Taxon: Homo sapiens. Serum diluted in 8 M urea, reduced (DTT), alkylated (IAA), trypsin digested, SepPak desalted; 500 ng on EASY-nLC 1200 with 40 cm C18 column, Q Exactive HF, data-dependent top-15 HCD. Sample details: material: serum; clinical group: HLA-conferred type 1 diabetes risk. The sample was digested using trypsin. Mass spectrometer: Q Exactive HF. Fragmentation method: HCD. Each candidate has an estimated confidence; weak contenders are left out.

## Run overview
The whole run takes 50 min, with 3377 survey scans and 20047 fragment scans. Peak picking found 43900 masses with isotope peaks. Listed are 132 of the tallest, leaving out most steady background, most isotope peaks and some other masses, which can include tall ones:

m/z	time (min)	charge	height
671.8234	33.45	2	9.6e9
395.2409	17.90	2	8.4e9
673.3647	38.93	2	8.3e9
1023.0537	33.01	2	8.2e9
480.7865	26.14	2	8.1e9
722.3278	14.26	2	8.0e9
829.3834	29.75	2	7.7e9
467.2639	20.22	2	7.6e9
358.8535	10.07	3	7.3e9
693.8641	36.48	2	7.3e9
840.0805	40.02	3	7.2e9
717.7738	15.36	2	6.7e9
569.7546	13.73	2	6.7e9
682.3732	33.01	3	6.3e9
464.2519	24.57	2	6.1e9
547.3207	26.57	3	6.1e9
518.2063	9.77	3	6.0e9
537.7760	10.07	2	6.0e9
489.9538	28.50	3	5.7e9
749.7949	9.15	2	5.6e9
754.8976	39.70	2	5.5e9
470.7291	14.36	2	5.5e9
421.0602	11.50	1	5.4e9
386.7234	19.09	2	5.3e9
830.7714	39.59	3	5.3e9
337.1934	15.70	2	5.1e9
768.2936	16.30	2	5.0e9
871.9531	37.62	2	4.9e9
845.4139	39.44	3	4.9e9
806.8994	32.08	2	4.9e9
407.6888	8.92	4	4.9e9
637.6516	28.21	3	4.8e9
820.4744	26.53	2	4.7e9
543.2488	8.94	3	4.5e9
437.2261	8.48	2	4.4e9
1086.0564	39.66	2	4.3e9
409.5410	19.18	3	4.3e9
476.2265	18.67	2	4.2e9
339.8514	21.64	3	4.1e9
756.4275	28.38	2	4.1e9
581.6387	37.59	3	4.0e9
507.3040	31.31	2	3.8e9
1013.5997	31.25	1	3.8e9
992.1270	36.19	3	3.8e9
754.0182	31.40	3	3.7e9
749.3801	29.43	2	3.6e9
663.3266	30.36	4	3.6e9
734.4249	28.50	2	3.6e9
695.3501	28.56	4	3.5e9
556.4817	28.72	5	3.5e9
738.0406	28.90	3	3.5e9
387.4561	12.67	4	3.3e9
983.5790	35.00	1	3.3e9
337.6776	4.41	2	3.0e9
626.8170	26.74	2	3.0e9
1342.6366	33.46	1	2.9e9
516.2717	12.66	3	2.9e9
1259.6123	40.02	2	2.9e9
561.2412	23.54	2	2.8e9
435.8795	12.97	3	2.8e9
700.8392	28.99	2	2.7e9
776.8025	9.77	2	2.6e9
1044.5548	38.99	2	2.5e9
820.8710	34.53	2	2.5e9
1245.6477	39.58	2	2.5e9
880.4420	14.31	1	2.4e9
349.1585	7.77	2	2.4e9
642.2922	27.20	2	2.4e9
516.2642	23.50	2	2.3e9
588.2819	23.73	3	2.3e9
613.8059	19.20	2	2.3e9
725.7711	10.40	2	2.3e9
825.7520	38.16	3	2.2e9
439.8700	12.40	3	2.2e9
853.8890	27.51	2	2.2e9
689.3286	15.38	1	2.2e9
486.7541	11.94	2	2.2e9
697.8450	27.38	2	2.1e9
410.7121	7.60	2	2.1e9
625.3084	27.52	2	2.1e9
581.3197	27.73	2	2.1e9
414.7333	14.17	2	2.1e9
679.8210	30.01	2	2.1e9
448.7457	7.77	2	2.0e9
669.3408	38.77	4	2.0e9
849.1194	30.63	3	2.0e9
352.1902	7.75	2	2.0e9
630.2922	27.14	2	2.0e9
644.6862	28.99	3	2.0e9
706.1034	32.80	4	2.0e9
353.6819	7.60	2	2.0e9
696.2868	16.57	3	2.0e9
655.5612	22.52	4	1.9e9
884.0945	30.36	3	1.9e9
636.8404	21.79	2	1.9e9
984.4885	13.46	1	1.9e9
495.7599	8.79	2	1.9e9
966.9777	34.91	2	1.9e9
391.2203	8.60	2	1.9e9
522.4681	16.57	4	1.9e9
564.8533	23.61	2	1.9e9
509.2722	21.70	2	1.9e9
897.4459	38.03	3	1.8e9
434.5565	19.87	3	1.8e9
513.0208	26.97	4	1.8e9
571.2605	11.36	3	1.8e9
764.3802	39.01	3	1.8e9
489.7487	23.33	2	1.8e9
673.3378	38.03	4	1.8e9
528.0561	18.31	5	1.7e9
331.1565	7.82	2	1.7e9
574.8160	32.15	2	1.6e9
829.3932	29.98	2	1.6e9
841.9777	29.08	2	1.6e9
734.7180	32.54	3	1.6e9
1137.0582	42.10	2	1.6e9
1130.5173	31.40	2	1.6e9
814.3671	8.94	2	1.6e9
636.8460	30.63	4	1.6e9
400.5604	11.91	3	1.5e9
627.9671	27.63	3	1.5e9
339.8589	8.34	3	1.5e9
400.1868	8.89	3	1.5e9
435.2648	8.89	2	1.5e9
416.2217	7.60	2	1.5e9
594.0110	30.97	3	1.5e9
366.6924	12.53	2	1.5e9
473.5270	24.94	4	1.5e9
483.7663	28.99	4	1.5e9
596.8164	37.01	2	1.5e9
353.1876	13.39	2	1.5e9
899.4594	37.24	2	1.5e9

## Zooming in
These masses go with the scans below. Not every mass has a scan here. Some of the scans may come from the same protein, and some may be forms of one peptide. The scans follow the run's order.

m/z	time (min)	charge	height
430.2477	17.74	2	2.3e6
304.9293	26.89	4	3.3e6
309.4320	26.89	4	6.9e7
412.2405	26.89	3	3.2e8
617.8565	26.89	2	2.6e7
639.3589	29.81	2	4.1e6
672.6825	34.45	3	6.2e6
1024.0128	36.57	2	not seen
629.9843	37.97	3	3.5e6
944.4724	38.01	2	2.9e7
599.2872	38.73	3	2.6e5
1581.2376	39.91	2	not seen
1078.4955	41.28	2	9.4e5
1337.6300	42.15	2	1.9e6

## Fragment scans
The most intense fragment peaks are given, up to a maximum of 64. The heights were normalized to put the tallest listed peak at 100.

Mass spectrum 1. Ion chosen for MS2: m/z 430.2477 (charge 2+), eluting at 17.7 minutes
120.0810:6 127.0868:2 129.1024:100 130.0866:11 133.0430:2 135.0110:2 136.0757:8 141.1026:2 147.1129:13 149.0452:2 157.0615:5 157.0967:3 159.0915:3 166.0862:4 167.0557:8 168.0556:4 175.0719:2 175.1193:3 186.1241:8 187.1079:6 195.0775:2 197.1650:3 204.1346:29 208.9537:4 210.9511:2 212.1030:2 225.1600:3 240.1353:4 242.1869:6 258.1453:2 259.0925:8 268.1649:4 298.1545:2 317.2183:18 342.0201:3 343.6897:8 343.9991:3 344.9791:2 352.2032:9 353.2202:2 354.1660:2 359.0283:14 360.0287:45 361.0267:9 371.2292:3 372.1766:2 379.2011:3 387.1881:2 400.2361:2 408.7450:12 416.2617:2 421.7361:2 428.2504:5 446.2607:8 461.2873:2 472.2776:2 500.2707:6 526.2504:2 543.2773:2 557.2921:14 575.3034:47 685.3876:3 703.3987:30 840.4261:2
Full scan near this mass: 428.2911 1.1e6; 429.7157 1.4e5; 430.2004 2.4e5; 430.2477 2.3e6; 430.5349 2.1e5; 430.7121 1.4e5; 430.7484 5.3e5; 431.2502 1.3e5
Matched peaks:
ion	m/z
y1 +K	147.11
y2 +G	204.13
y3 +I	317.22
y4 +E	446.26
y5 +E	575.30
y6 +K	703.40
y6++	352.20
b1 +[Carbamyl]-L	157.10
b4 +KEE	543.28
y1-NH3	130.09
y2-H2O	186.12
y2-NH3	187.11
y4-H2O	428.25
y5-H2O	557.29
y6-H2O	685.39
y6-NH3++	343.69
b2-NH3	268.16
b4-NH3	526.25
a1	129.10
prec-NH3++	421.74
int. KE-H2O	240.14
int. KE	258.15
int. EE	259.09
int. EEI-H2O	354.17
int. EEI	372.18
int. KEE	387.19
int. KEEI	500.27
Assignment: [Carbamyl]-LKEEIGK [0.90]
Protein: Apolipoprotein A-IV (APOA4, P06727) (or a close relative)

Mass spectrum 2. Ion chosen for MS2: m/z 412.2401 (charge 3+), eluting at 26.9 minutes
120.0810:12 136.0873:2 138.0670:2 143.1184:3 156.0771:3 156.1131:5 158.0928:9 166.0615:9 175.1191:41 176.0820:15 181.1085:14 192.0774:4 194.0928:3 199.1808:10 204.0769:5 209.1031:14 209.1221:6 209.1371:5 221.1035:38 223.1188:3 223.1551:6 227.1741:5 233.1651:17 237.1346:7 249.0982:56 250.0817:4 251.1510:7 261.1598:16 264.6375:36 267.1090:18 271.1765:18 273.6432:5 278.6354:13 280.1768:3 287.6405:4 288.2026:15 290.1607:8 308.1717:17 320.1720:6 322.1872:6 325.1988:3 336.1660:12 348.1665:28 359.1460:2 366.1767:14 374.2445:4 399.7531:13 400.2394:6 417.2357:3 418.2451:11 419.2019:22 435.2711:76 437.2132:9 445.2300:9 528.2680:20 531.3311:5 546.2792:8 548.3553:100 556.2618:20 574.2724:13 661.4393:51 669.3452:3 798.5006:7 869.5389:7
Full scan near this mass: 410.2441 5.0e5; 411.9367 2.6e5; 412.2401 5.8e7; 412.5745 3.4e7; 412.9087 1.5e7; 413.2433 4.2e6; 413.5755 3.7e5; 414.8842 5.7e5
Matched peaks:
ion	m/z
y1 +R	175.12
y2 +L	288.20
y3 +F	435.27
y4 +L	548.36
y5 +L	661.44
y6 +H	798.50
y6++	399.75
y7 +A	869.54
b2 +EH	267.11
b3 +V	366.18
b4 +A	437.21
b5 +H	574.27
b5++	287.64
y1-NH3	158.09
y2-NH3	271.18
y3-NH3	418.25
y4-NH3	531.33
b2-H2O	249.10
b3-H2O	348.17
b4-H2O	419.20
b5-H2O	556.26
b5-H2O++	278.64
b6-H2O	669.35
a5	546.28
int. AH-CO	181.11
int. LL-CO	199.18
int. AH	209.10
int. HL-CO	223.16
int. LL	227.17
int. LF-CO	233.17
int. HV	237.13
int. HL	251.15
int. LF	261.16
int. HVA	308.17
int. AHL	322.19
int. LLF	374.24
int. HVAH	445.23
Imm-F	120.08
Assignment: EHVAHLLFLR [0.99]
Protein: Alpha-1-acid glycoprotein 2 (ORM2, P19652)

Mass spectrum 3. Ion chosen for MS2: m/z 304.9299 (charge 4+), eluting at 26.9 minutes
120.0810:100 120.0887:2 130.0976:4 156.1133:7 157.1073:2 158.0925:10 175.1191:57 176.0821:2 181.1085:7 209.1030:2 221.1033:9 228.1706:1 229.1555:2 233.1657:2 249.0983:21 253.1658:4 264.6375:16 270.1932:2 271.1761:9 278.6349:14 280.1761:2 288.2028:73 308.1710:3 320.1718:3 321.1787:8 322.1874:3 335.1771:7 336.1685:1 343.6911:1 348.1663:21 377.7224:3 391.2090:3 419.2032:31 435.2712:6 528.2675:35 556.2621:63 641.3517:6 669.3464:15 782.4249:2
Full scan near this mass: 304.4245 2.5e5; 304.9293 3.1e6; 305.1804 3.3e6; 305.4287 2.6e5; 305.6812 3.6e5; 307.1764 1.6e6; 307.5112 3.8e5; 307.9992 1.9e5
Compared with scan 2, this peptide measures about 18.01 Da lighter. Recurring here: that scan's y1, y2 and y3. Shifted by that mass, divided by the ion's charge: scan 2's b2 to 249.10, b3 to 348.17, b4 to 419.20, b5 to 556.26, b5++ to 278.63.
Matched peaks:
ion	m/z
y1 +R	175.12
y2 +L	288.20
y3 +F	435.27
b2 +[Glu->pyro-Glu]-EH	249.10
b3 +V	348.17
b4 +A	419.20
b5 +H	556.26
b5++	278.63
b6 +L	669.35
b6++	335.18
b7 +L	782.42
y1-H2O	157.11
y1-NH3	158.09
y2-H2O	270.19
y2-NH3	271.18
a2	221.10
a3	320.17
a4	391.21
a5	528.27
a6	641.35
int. AH-CO	181.11
int. AH	209.10
int. HVA	308.17
int. AHL	322.19
Imm-F	120.08
Assignment: [Glu->pyro-Glu]-EHVAHLLFLR [0.75]
Protein: Alpha-1-acid glycoprotein 2 (ORM2, P19652), if the peptide is right

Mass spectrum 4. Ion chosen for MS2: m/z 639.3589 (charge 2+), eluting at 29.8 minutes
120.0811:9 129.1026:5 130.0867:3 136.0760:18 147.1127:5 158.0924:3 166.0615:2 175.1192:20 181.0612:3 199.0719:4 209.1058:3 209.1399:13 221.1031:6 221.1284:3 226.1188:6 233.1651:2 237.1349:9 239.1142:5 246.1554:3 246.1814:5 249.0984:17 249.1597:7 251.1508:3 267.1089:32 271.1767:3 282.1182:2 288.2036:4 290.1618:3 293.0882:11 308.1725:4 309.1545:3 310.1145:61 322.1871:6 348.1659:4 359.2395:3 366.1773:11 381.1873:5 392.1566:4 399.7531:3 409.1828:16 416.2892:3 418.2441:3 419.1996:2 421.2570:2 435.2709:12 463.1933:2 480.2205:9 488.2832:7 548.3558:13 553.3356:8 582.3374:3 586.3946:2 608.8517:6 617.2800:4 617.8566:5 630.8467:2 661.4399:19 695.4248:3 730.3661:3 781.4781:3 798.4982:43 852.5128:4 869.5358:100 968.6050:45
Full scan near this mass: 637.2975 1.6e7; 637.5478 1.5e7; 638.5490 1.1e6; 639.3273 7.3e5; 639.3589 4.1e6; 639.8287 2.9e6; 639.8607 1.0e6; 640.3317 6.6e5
Relative to scan 2, this peptide measures about 43.00 Da heavier. The peaks in common include scan 2's y1, y2, y3, y4, y5, y6, y6++ and y7. Shifted by that mass: scan 2's b2 to 310.11, b3 to 409.18, b4 to 480.22, b5 to 617.28.
Matched peaks:
ion	m/z
y1 +R	175.12
y2 +L	288.20
y3 +F	435.27
y4 +L	548.36
y5 +L	661.44
y6 +H	798.50
y6++	399.75
y7 +A	869.54
y8 +V	968.61
y9++ +H	553.34
b2 +[Carbamyl]-EH	310.11
b3 +V	409.18
b4 +A	480.22
b5 +H	617.28
b6 +L	730.37
y1-NH3	158.09
y2-NH3	271.18
y3-NH3	418.24
y6-NH3	781.48
y7-NH3	852.51
a2	282.12
a3	381.19
prec-NH3++	630.85
int. HV-CO	209.14
int. HV	237.13
int. HL	251.15
int. HVA	308.17
int. AHL	322.19
int. VAHL	421.26
Imm-F	120.08
Assignment: [Carbamyl]-EHVAHLLFLR [0.90]
Protein: Alpha-1-acid glycoprotein 2 (ORM2, P19652)

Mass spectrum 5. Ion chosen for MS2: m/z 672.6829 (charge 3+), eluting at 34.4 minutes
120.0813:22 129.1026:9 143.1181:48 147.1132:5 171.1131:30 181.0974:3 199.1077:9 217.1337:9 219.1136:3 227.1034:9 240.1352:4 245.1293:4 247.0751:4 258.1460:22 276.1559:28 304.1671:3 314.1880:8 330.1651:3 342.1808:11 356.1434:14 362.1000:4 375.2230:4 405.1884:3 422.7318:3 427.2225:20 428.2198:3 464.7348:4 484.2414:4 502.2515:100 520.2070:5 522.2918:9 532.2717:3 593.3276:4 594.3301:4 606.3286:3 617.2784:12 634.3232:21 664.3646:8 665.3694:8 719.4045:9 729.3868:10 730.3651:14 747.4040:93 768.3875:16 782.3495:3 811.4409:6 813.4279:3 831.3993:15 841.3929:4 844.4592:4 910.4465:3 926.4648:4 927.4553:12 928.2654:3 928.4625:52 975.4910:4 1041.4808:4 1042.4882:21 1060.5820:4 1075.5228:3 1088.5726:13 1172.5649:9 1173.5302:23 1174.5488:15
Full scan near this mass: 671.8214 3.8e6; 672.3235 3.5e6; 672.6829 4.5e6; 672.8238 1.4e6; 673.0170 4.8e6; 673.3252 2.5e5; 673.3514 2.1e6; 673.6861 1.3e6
Matched peaks:
ion	m/z
y1 +K	147.11
y2 +E	276.16
y4 +PE	502.25
y5 +D	617.28
y6 +L	730.37
y7 +T	831.40
y8 +P	928.46
y8++	464.73
y9 +F	1075.52
b6	634.32
b7 +L	747.40
b8 +P	844.46
b8++	422.73
b10 +PF	1088.57
b11++ +P	593.33
y1-H2O	129.10
y2-H2O	258.15
y4-H2O	484.24
y8-H2O	910.45
b2-NH3	199.11
b7-H2O	729.39
b17-H2O++	926.46
a6	606.33
a7	719.40
a10	1060.58
int. PF-CO	217.13
int. PE	227.10
int. PF	245.13
int. VGF	304.17
int. TLD	330.17
int. PPF	342.18
int. PEE	356.14
int. PTLD	427.22
Imm-F	120.08
Assignment: KSDVGFLPPFPTLDPEEK [0.99]
Protein: Afamin (AFM, P43652)
Probably mixed in: AVMDDFAAFVEK/2 at m/z 671.82, with b2 171.11, y3 375.22, y4 522.29, y6 664.36, y7 811.44

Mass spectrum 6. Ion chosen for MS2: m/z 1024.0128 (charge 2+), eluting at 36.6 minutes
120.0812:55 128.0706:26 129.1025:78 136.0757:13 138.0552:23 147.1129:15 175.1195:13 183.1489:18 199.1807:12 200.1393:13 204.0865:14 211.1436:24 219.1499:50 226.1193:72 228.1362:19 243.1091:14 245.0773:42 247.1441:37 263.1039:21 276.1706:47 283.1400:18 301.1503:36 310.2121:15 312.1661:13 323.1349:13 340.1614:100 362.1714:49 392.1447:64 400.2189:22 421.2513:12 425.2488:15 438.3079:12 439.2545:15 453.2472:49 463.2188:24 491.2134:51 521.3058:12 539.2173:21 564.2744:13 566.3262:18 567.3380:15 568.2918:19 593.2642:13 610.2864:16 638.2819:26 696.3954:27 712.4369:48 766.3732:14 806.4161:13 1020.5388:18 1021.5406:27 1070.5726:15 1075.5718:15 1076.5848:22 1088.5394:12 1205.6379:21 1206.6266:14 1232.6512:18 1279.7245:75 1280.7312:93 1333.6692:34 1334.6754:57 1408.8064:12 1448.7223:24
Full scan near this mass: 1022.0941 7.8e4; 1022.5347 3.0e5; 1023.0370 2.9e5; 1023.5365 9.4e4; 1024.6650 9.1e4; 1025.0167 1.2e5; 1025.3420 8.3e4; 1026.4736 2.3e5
Matched peaks:
ion	m/z
y1 +R	175.12
y3 +FV	421.25
y7	806.42
y11	1232.65
y13 +SE	1448.72
b3 +[Carbamyl]-GSL	301.15
b4 +V	400.22
b3-H2O	283.14
Imm-F	120.08
Assignment: [Carbamyl]-GSLVQASEANLQAAQDFVR [0.40]
Protein: Inter-alpha-trypsin inhibitor heavy chain H1 (ITIH1, P19827), if the peptide is right

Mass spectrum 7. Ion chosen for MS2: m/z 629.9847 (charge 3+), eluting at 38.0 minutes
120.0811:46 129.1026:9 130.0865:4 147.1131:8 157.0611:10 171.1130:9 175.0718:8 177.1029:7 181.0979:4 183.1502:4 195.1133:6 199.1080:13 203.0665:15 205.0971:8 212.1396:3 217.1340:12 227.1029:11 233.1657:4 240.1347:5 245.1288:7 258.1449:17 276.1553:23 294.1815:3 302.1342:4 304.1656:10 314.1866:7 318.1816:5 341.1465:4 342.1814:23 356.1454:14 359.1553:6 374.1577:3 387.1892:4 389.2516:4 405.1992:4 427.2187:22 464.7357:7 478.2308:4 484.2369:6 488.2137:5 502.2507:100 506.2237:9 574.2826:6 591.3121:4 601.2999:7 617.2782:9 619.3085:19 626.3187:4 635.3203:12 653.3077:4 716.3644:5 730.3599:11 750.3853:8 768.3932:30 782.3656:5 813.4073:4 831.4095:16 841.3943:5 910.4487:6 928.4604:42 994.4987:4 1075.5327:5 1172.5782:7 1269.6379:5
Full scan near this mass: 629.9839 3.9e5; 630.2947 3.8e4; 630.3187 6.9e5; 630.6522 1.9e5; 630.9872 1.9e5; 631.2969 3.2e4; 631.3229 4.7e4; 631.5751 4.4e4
Compared with scan 5, the neutral mass is about 128.09 Da lighter. Recurring here: scan 5's y2, y4, y5, y6, y7, y8, y8++ and y9. Shifted by that mass: scan 5's b6 to 506.22 (b5 here), b7 to 619.31 (b6 here), b8 to 716.36 (b7 here).
Matched peaks:
ion	m/z
y1 +K	147.11
y2 +E	276.16
y3 +E	405.20
y4 +P	502.25
y5 +D	617.28
y6 +L	730.36
y7 +T	831.41
y8 +P	928.46
y8++	464.74
y9 +F	1075.53
y10 +P	1172.58
y11 +P	1269.64
y11++	635.32
b2 +SD	203.07
b3 +V	302.13
b4 +G	359.16
b5 +F	506.22
b6 +L	619.31
b7 +P	716.36
b8 +P	813.41
y1-H2O	129.10
y1-NH3	130.09
y2-H2O	258.14
y3-H2O	387.19
y4-H2O	484.24
y8-H2O	910.45
y11-H2O++	626.32
b4-H2O	341.15
b5-H2O	488.21
b6-H2O	601.30
a2	175.07
a5	478.23
a6	591.31
int. PT-CO	171.11
int. GF-CO	177.10
int. PT-H2O	181.10
int. PP	195.11
int. PT	199.11
int. GF	205.10
int. PF-CO	217.13
int. PE	227.10
int. PF	245.13
int. VGF	304.17
int. GFL	318.18
int. PPF	342.18
int. PEE	356.15
int. PTLD	427.22
Imm-F	120.08
Assignment: SDVGFLPPFPTLDPEEK [0.99]
Protein: Afamin (AFM, P43652)

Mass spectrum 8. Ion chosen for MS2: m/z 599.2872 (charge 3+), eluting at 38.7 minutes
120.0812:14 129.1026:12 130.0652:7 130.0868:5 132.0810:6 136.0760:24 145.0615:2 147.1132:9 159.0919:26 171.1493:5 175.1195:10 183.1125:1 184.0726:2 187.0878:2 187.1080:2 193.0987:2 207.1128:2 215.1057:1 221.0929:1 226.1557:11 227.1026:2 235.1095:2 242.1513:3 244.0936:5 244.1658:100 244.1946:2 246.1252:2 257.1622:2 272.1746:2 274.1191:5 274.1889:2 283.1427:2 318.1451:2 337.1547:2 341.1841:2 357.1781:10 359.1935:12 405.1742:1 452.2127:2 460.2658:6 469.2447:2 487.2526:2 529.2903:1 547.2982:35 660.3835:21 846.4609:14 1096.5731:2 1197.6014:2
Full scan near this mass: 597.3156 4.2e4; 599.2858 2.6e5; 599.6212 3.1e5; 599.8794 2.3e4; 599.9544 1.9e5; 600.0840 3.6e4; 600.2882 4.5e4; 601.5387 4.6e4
Matched peaks:
ion	m/z
y1 +R	175.12
y2 +V	274.19
y3 +W	460.27
y4 +S	547.30
y5 +I	660.38
y6 +W	846.46
y8 +SY	1096.57
y9 +T	1197.60
b2 +GS	145.06
y2-NH3	257.16
y4-H2O	529.29
b3-H2O	184.07
int. GY-CO	193.10
int. SF-CO	207.11
int. GY	221.09
int. SF	235.11
int. SW-CO	246.13
int. SW	274.12
Imm-F	120.08
Imm-Y	136.08
Imm-W	159.09
Assignment: GSGYSFTSYWISWVR [0.99]
Protein: Immunoglobulin heavy variable 5-10-1 (IGHV5-10-1, A0A0J9YXX1)

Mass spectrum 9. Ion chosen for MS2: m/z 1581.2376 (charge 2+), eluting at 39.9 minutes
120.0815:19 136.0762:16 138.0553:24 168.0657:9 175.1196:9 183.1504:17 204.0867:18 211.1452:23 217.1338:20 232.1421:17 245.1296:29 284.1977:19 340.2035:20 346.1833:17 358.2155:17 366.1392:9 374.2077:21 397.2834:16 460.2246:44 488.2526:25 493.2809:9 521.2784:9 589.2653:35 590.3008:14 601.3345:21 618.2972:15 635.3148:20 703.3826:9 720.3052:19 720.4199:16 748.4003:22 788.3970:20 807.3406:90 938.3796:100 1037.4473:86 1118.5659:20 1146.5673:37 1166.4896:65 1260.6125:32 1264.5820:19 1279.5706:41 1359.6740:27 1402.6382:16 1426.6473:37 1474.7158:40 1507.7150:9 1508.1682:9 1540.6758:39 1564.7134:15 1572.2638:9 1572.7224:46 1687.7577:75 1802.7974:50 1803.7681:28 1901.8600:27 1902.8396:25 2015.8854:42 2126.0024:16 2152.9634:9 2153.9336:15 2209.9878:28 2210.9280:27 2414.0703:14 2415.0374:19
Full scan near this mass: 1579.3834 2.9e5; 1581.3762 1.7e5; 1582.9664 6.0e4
Matched peaks:
ion	m/z
y1 +R	175.12
y2 +G	232.14
y3 +N	346.18
y4 +N	460.22
y5 +E	589.27
y6 +M	720.31
y7 +S	807.34
y8 +M	938.38
y9 +V	1037.45
y10 +E	1166.49
y11 +L	1279.57
y12 +F	1426.65
y13 +N	1540.68
y14 +F	1687.76
y15 +D	1802.80
y16 +V	1901.86
y17 +N	2015.89
y18 +H	2152.96
y19 +G	2209.99
y21 +GF	2414.07
y24++ +YNL	1402.64
y26++ +PL	1507.72
b2 +FP	245.13
b3 +L	358.22
b4 +Y	521.28
b5 +N	635.31
b6 +L	748.40
b10	1146.57
b11 +N	1260.61
b12 +V	1359.67
b13 +D	1474.72
b3-H2O	340.20
b5-NH3	618.30
b7-NH3	788.40
a2	217.13
a4	493.28
prec-NH3++	1572.72
int. PL-CO	183.15
int. PL	211.15
int. PLY	374.21
int. PLYN	488.25
int. PLYNL	601.33
Imm-F	120.08
Imm-Y	136.08
Assignment: FPLYNLGFGHNVDFNFLEVMSMENNGR [0.99]
Protein: Inter-alpha-trypsin inhibitor heavy chain H1 (ITIH1, P19827)

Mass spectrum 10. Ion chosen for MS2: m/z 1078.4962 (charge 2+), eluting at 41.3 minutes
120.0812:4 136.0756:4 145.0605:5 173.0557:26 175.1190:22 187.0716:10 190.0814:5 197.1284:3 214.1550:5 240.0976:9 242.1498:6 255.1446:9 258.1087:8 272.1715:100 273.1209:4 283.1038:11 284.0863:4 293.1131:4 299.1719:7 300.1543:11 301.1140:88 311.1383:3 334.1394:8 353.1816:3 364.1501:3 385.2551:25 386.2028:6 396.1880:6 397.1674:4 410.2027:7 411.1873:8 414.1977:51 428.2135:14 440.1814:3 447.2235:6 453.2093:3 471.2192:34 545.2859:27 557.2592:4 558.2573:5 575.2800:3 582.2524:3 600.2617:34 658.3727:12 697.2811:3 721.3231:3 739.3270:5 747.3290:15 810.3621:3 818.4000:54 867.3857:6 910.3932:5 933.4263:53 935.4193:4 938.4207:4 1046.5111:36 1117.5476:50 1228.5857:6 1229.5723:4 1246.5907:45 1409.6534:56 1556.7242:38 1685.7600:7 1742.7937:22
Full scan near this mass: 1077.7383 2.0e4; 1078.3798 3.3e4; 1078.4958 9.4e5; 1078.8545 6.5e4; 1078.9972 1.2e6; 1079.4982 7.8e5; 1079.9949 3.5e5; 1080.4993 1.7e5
Matched peaks:
ion	m/z
y1 +R	175.12
y2 +P	272.17
y3 +I	385.26
y4 +C[Carbamidomethyl]	545.29
y5 +L	658.37
y6 +C[Carbamidomethyl]	818.40
y7 +D	933.43
y8 +L	1046.51
y9 +A	1117.55
y10 +E	1246.59
y11 +Y	1409.65
y12 +F	1556.72
y13 +E	1685.76
y14 +G	1742.79
b1 +[Carbamyl]-E	173.06
b2 +Q	301.11
b3 +L	414.20
b4 +G	471.22
b5 +E	600.26
b6 +F	747.33
b7 +Y	910.39
y2-NH3	255.14
y10-H2O	1228.59
y10-NH3	1229.57
b2-H2O	283.10
b2-NH3	284.09
b3-H2O	396.19
b3-NH3	397.17
b4-H2O	453.21
b5-H2O	582.25
a1	145.06
a2	273.12
a3	386.20
int. GE	187.07
int. QL-CO	214.16
int. QL	242.15
int. YE	293.11
int. QLG	299.17
int. LGE	300.15
int. FY	311.14
int. GEF	334.14
int. YEA	364.15
int. QLGE	428.21
int. EFY	440.18
int. LGEF	447.22
Imm-F	120.08
Imm-Y	136.08
Assignment: [Carbamyl]-EQLGEFYEALDC[Carbamidomethyl]LC[Carbamidomethyl]IPR [0.90]
Protein: Alpha-1-acid glycoprotein 2 (ORM2, P19652)

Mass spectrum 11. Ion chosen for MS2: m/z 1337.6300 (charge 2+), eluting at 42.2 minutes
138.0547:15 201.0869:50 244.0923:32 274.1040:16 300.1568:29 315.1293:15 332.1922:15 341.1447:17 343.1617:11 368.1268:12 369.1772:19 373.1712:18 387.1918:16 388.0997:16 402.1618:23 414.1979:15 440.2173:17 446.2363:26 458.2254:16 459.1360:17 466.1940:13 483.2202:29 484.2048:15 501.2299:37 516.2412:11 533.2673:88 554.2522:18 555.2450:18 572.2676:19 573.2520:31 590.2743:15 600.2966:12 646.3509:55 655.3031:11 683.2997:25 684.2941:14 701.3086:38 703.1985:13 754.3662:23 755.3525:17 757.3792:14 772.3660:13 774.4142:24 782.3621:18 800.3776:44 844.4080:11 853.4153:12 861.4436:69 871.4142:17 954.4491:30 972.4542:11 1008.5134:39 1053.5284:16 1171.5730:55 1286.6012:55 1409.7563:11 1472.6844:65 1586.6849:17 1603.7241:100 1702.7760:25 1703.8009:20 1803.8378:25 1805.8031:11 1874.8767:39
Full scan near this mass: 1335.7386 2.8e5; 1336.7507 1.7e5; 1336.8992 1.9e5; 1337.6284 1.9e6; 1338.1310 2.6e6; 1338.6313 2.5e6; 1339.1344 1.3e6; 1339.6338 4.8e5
Matched peaks:
ion	m/z
y3 +NAK	332.19
y4 +N	446.24
y5 +S	533.27
y6 +L	646.35
y7 +Q	774.41
y8 +S	861.44
y9 +F	1008.51
y10 +Y	1171.57
y11 +D	1286.60
y12 +W	1472.68
y13 +M	1603.72
y14 +V	1702.78
y15 +T	1803.84
y16 +A	1874.88
b2 +AE	201.09
b3 +V	300.16
b4 +S	387.19
b5 +A	458.23
b6 +D	573.25
b7 +Q	701.31
b8 +V	800.38
b9 +A	871.41
b10 +T	972.45
y5-NH3	516.24
y7-NH3	757.38
y8-NH3	844.41
y13-NH3	1586.68
b4-H2O	369.18
b5-H2O	440.22
b6-H2O	555.25
b7-H2O	683.30
b8-H2O	782.36
b10-H2O	954.45
b11-H2O	1053.53
int. DQ	244.09
int. SAD	274.10
int. ADQ	315.13
int. DQV	343.16
int. VSAD	373.17
int. SADQ	402.16
int. ADQV	414.20
Assignment: AEVSADQVATVMWDYFSQLSNNAK [0.99]
Protein: Apolipoprotein A-IV (APOA4, P06727)

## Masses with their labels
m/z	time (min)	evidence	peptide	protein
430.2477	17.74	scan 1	[Carbamyl]-LKEEIGK	APOA4 (or a close relative)
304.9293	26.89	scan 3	[Glu->pyro-Glu]-EHVAHLLFLR (uncertain)	ORM2, if the peptide is right
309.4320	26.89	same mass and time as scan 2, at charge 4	EHVAHLLFLR	ORM2
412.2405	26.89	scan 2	EHVAHLLFLR	ORM2
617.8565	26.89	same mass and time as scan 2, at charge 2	EHVAHLLFLR	ORM2
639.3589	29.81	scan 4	[Carbamyl]-EHVAHLLFLR	ORM2
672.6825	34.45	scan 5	KSDVGFLPPFPTLDPEEK	AFM
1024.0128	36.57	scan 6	[Carbamyl]-GSLVQASEANLQAAQDFVR (only a guess)	ITIH1, if the peptide is right
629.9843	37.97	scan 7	SDVGFLPPFPTLDPEEK	AFM
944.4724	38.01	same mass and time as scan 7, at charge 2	SDVGFLPPFPTLDPEEK	AFM
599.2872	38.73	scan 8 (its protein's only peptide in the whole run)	GSGYSFTSYWISWVR	IGHV5-10-1 (rests on one peptide)
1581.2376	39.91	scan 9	FPLYNLGFGHNVDFNFLEVMSMENNGR	ITIH1
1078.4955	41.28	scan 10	[Carbamyl]-EQLGEFYEALDC[Carbamidomethyl]LC[Carbamidomethyl]IPR	ORM2
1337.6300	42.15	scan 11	AEVSADQVATVMWDYFSQLSNNAK	APOA4

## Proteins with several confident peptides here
- Scans 1 and 11: 2 peptides of Apolipoprotein A-IV (APOA4, P06727). These scans cover residues 20-43 and 98-104 of its 396 residues. 1 of the peptides could also come from a close relative.
- Scans 2, 4 and 10: 2 peptides of Alpha-1-acid glycoprotein 2 (ORM2, P19652). These scans cover residues 114-123 and 154-170 of its 201 residues. Scan 3 may belong here too.
- Scans 5 and 7: 2 peptides of Afamin (AFM, P43652). These scans cover residues 130-147 of its 599 residues.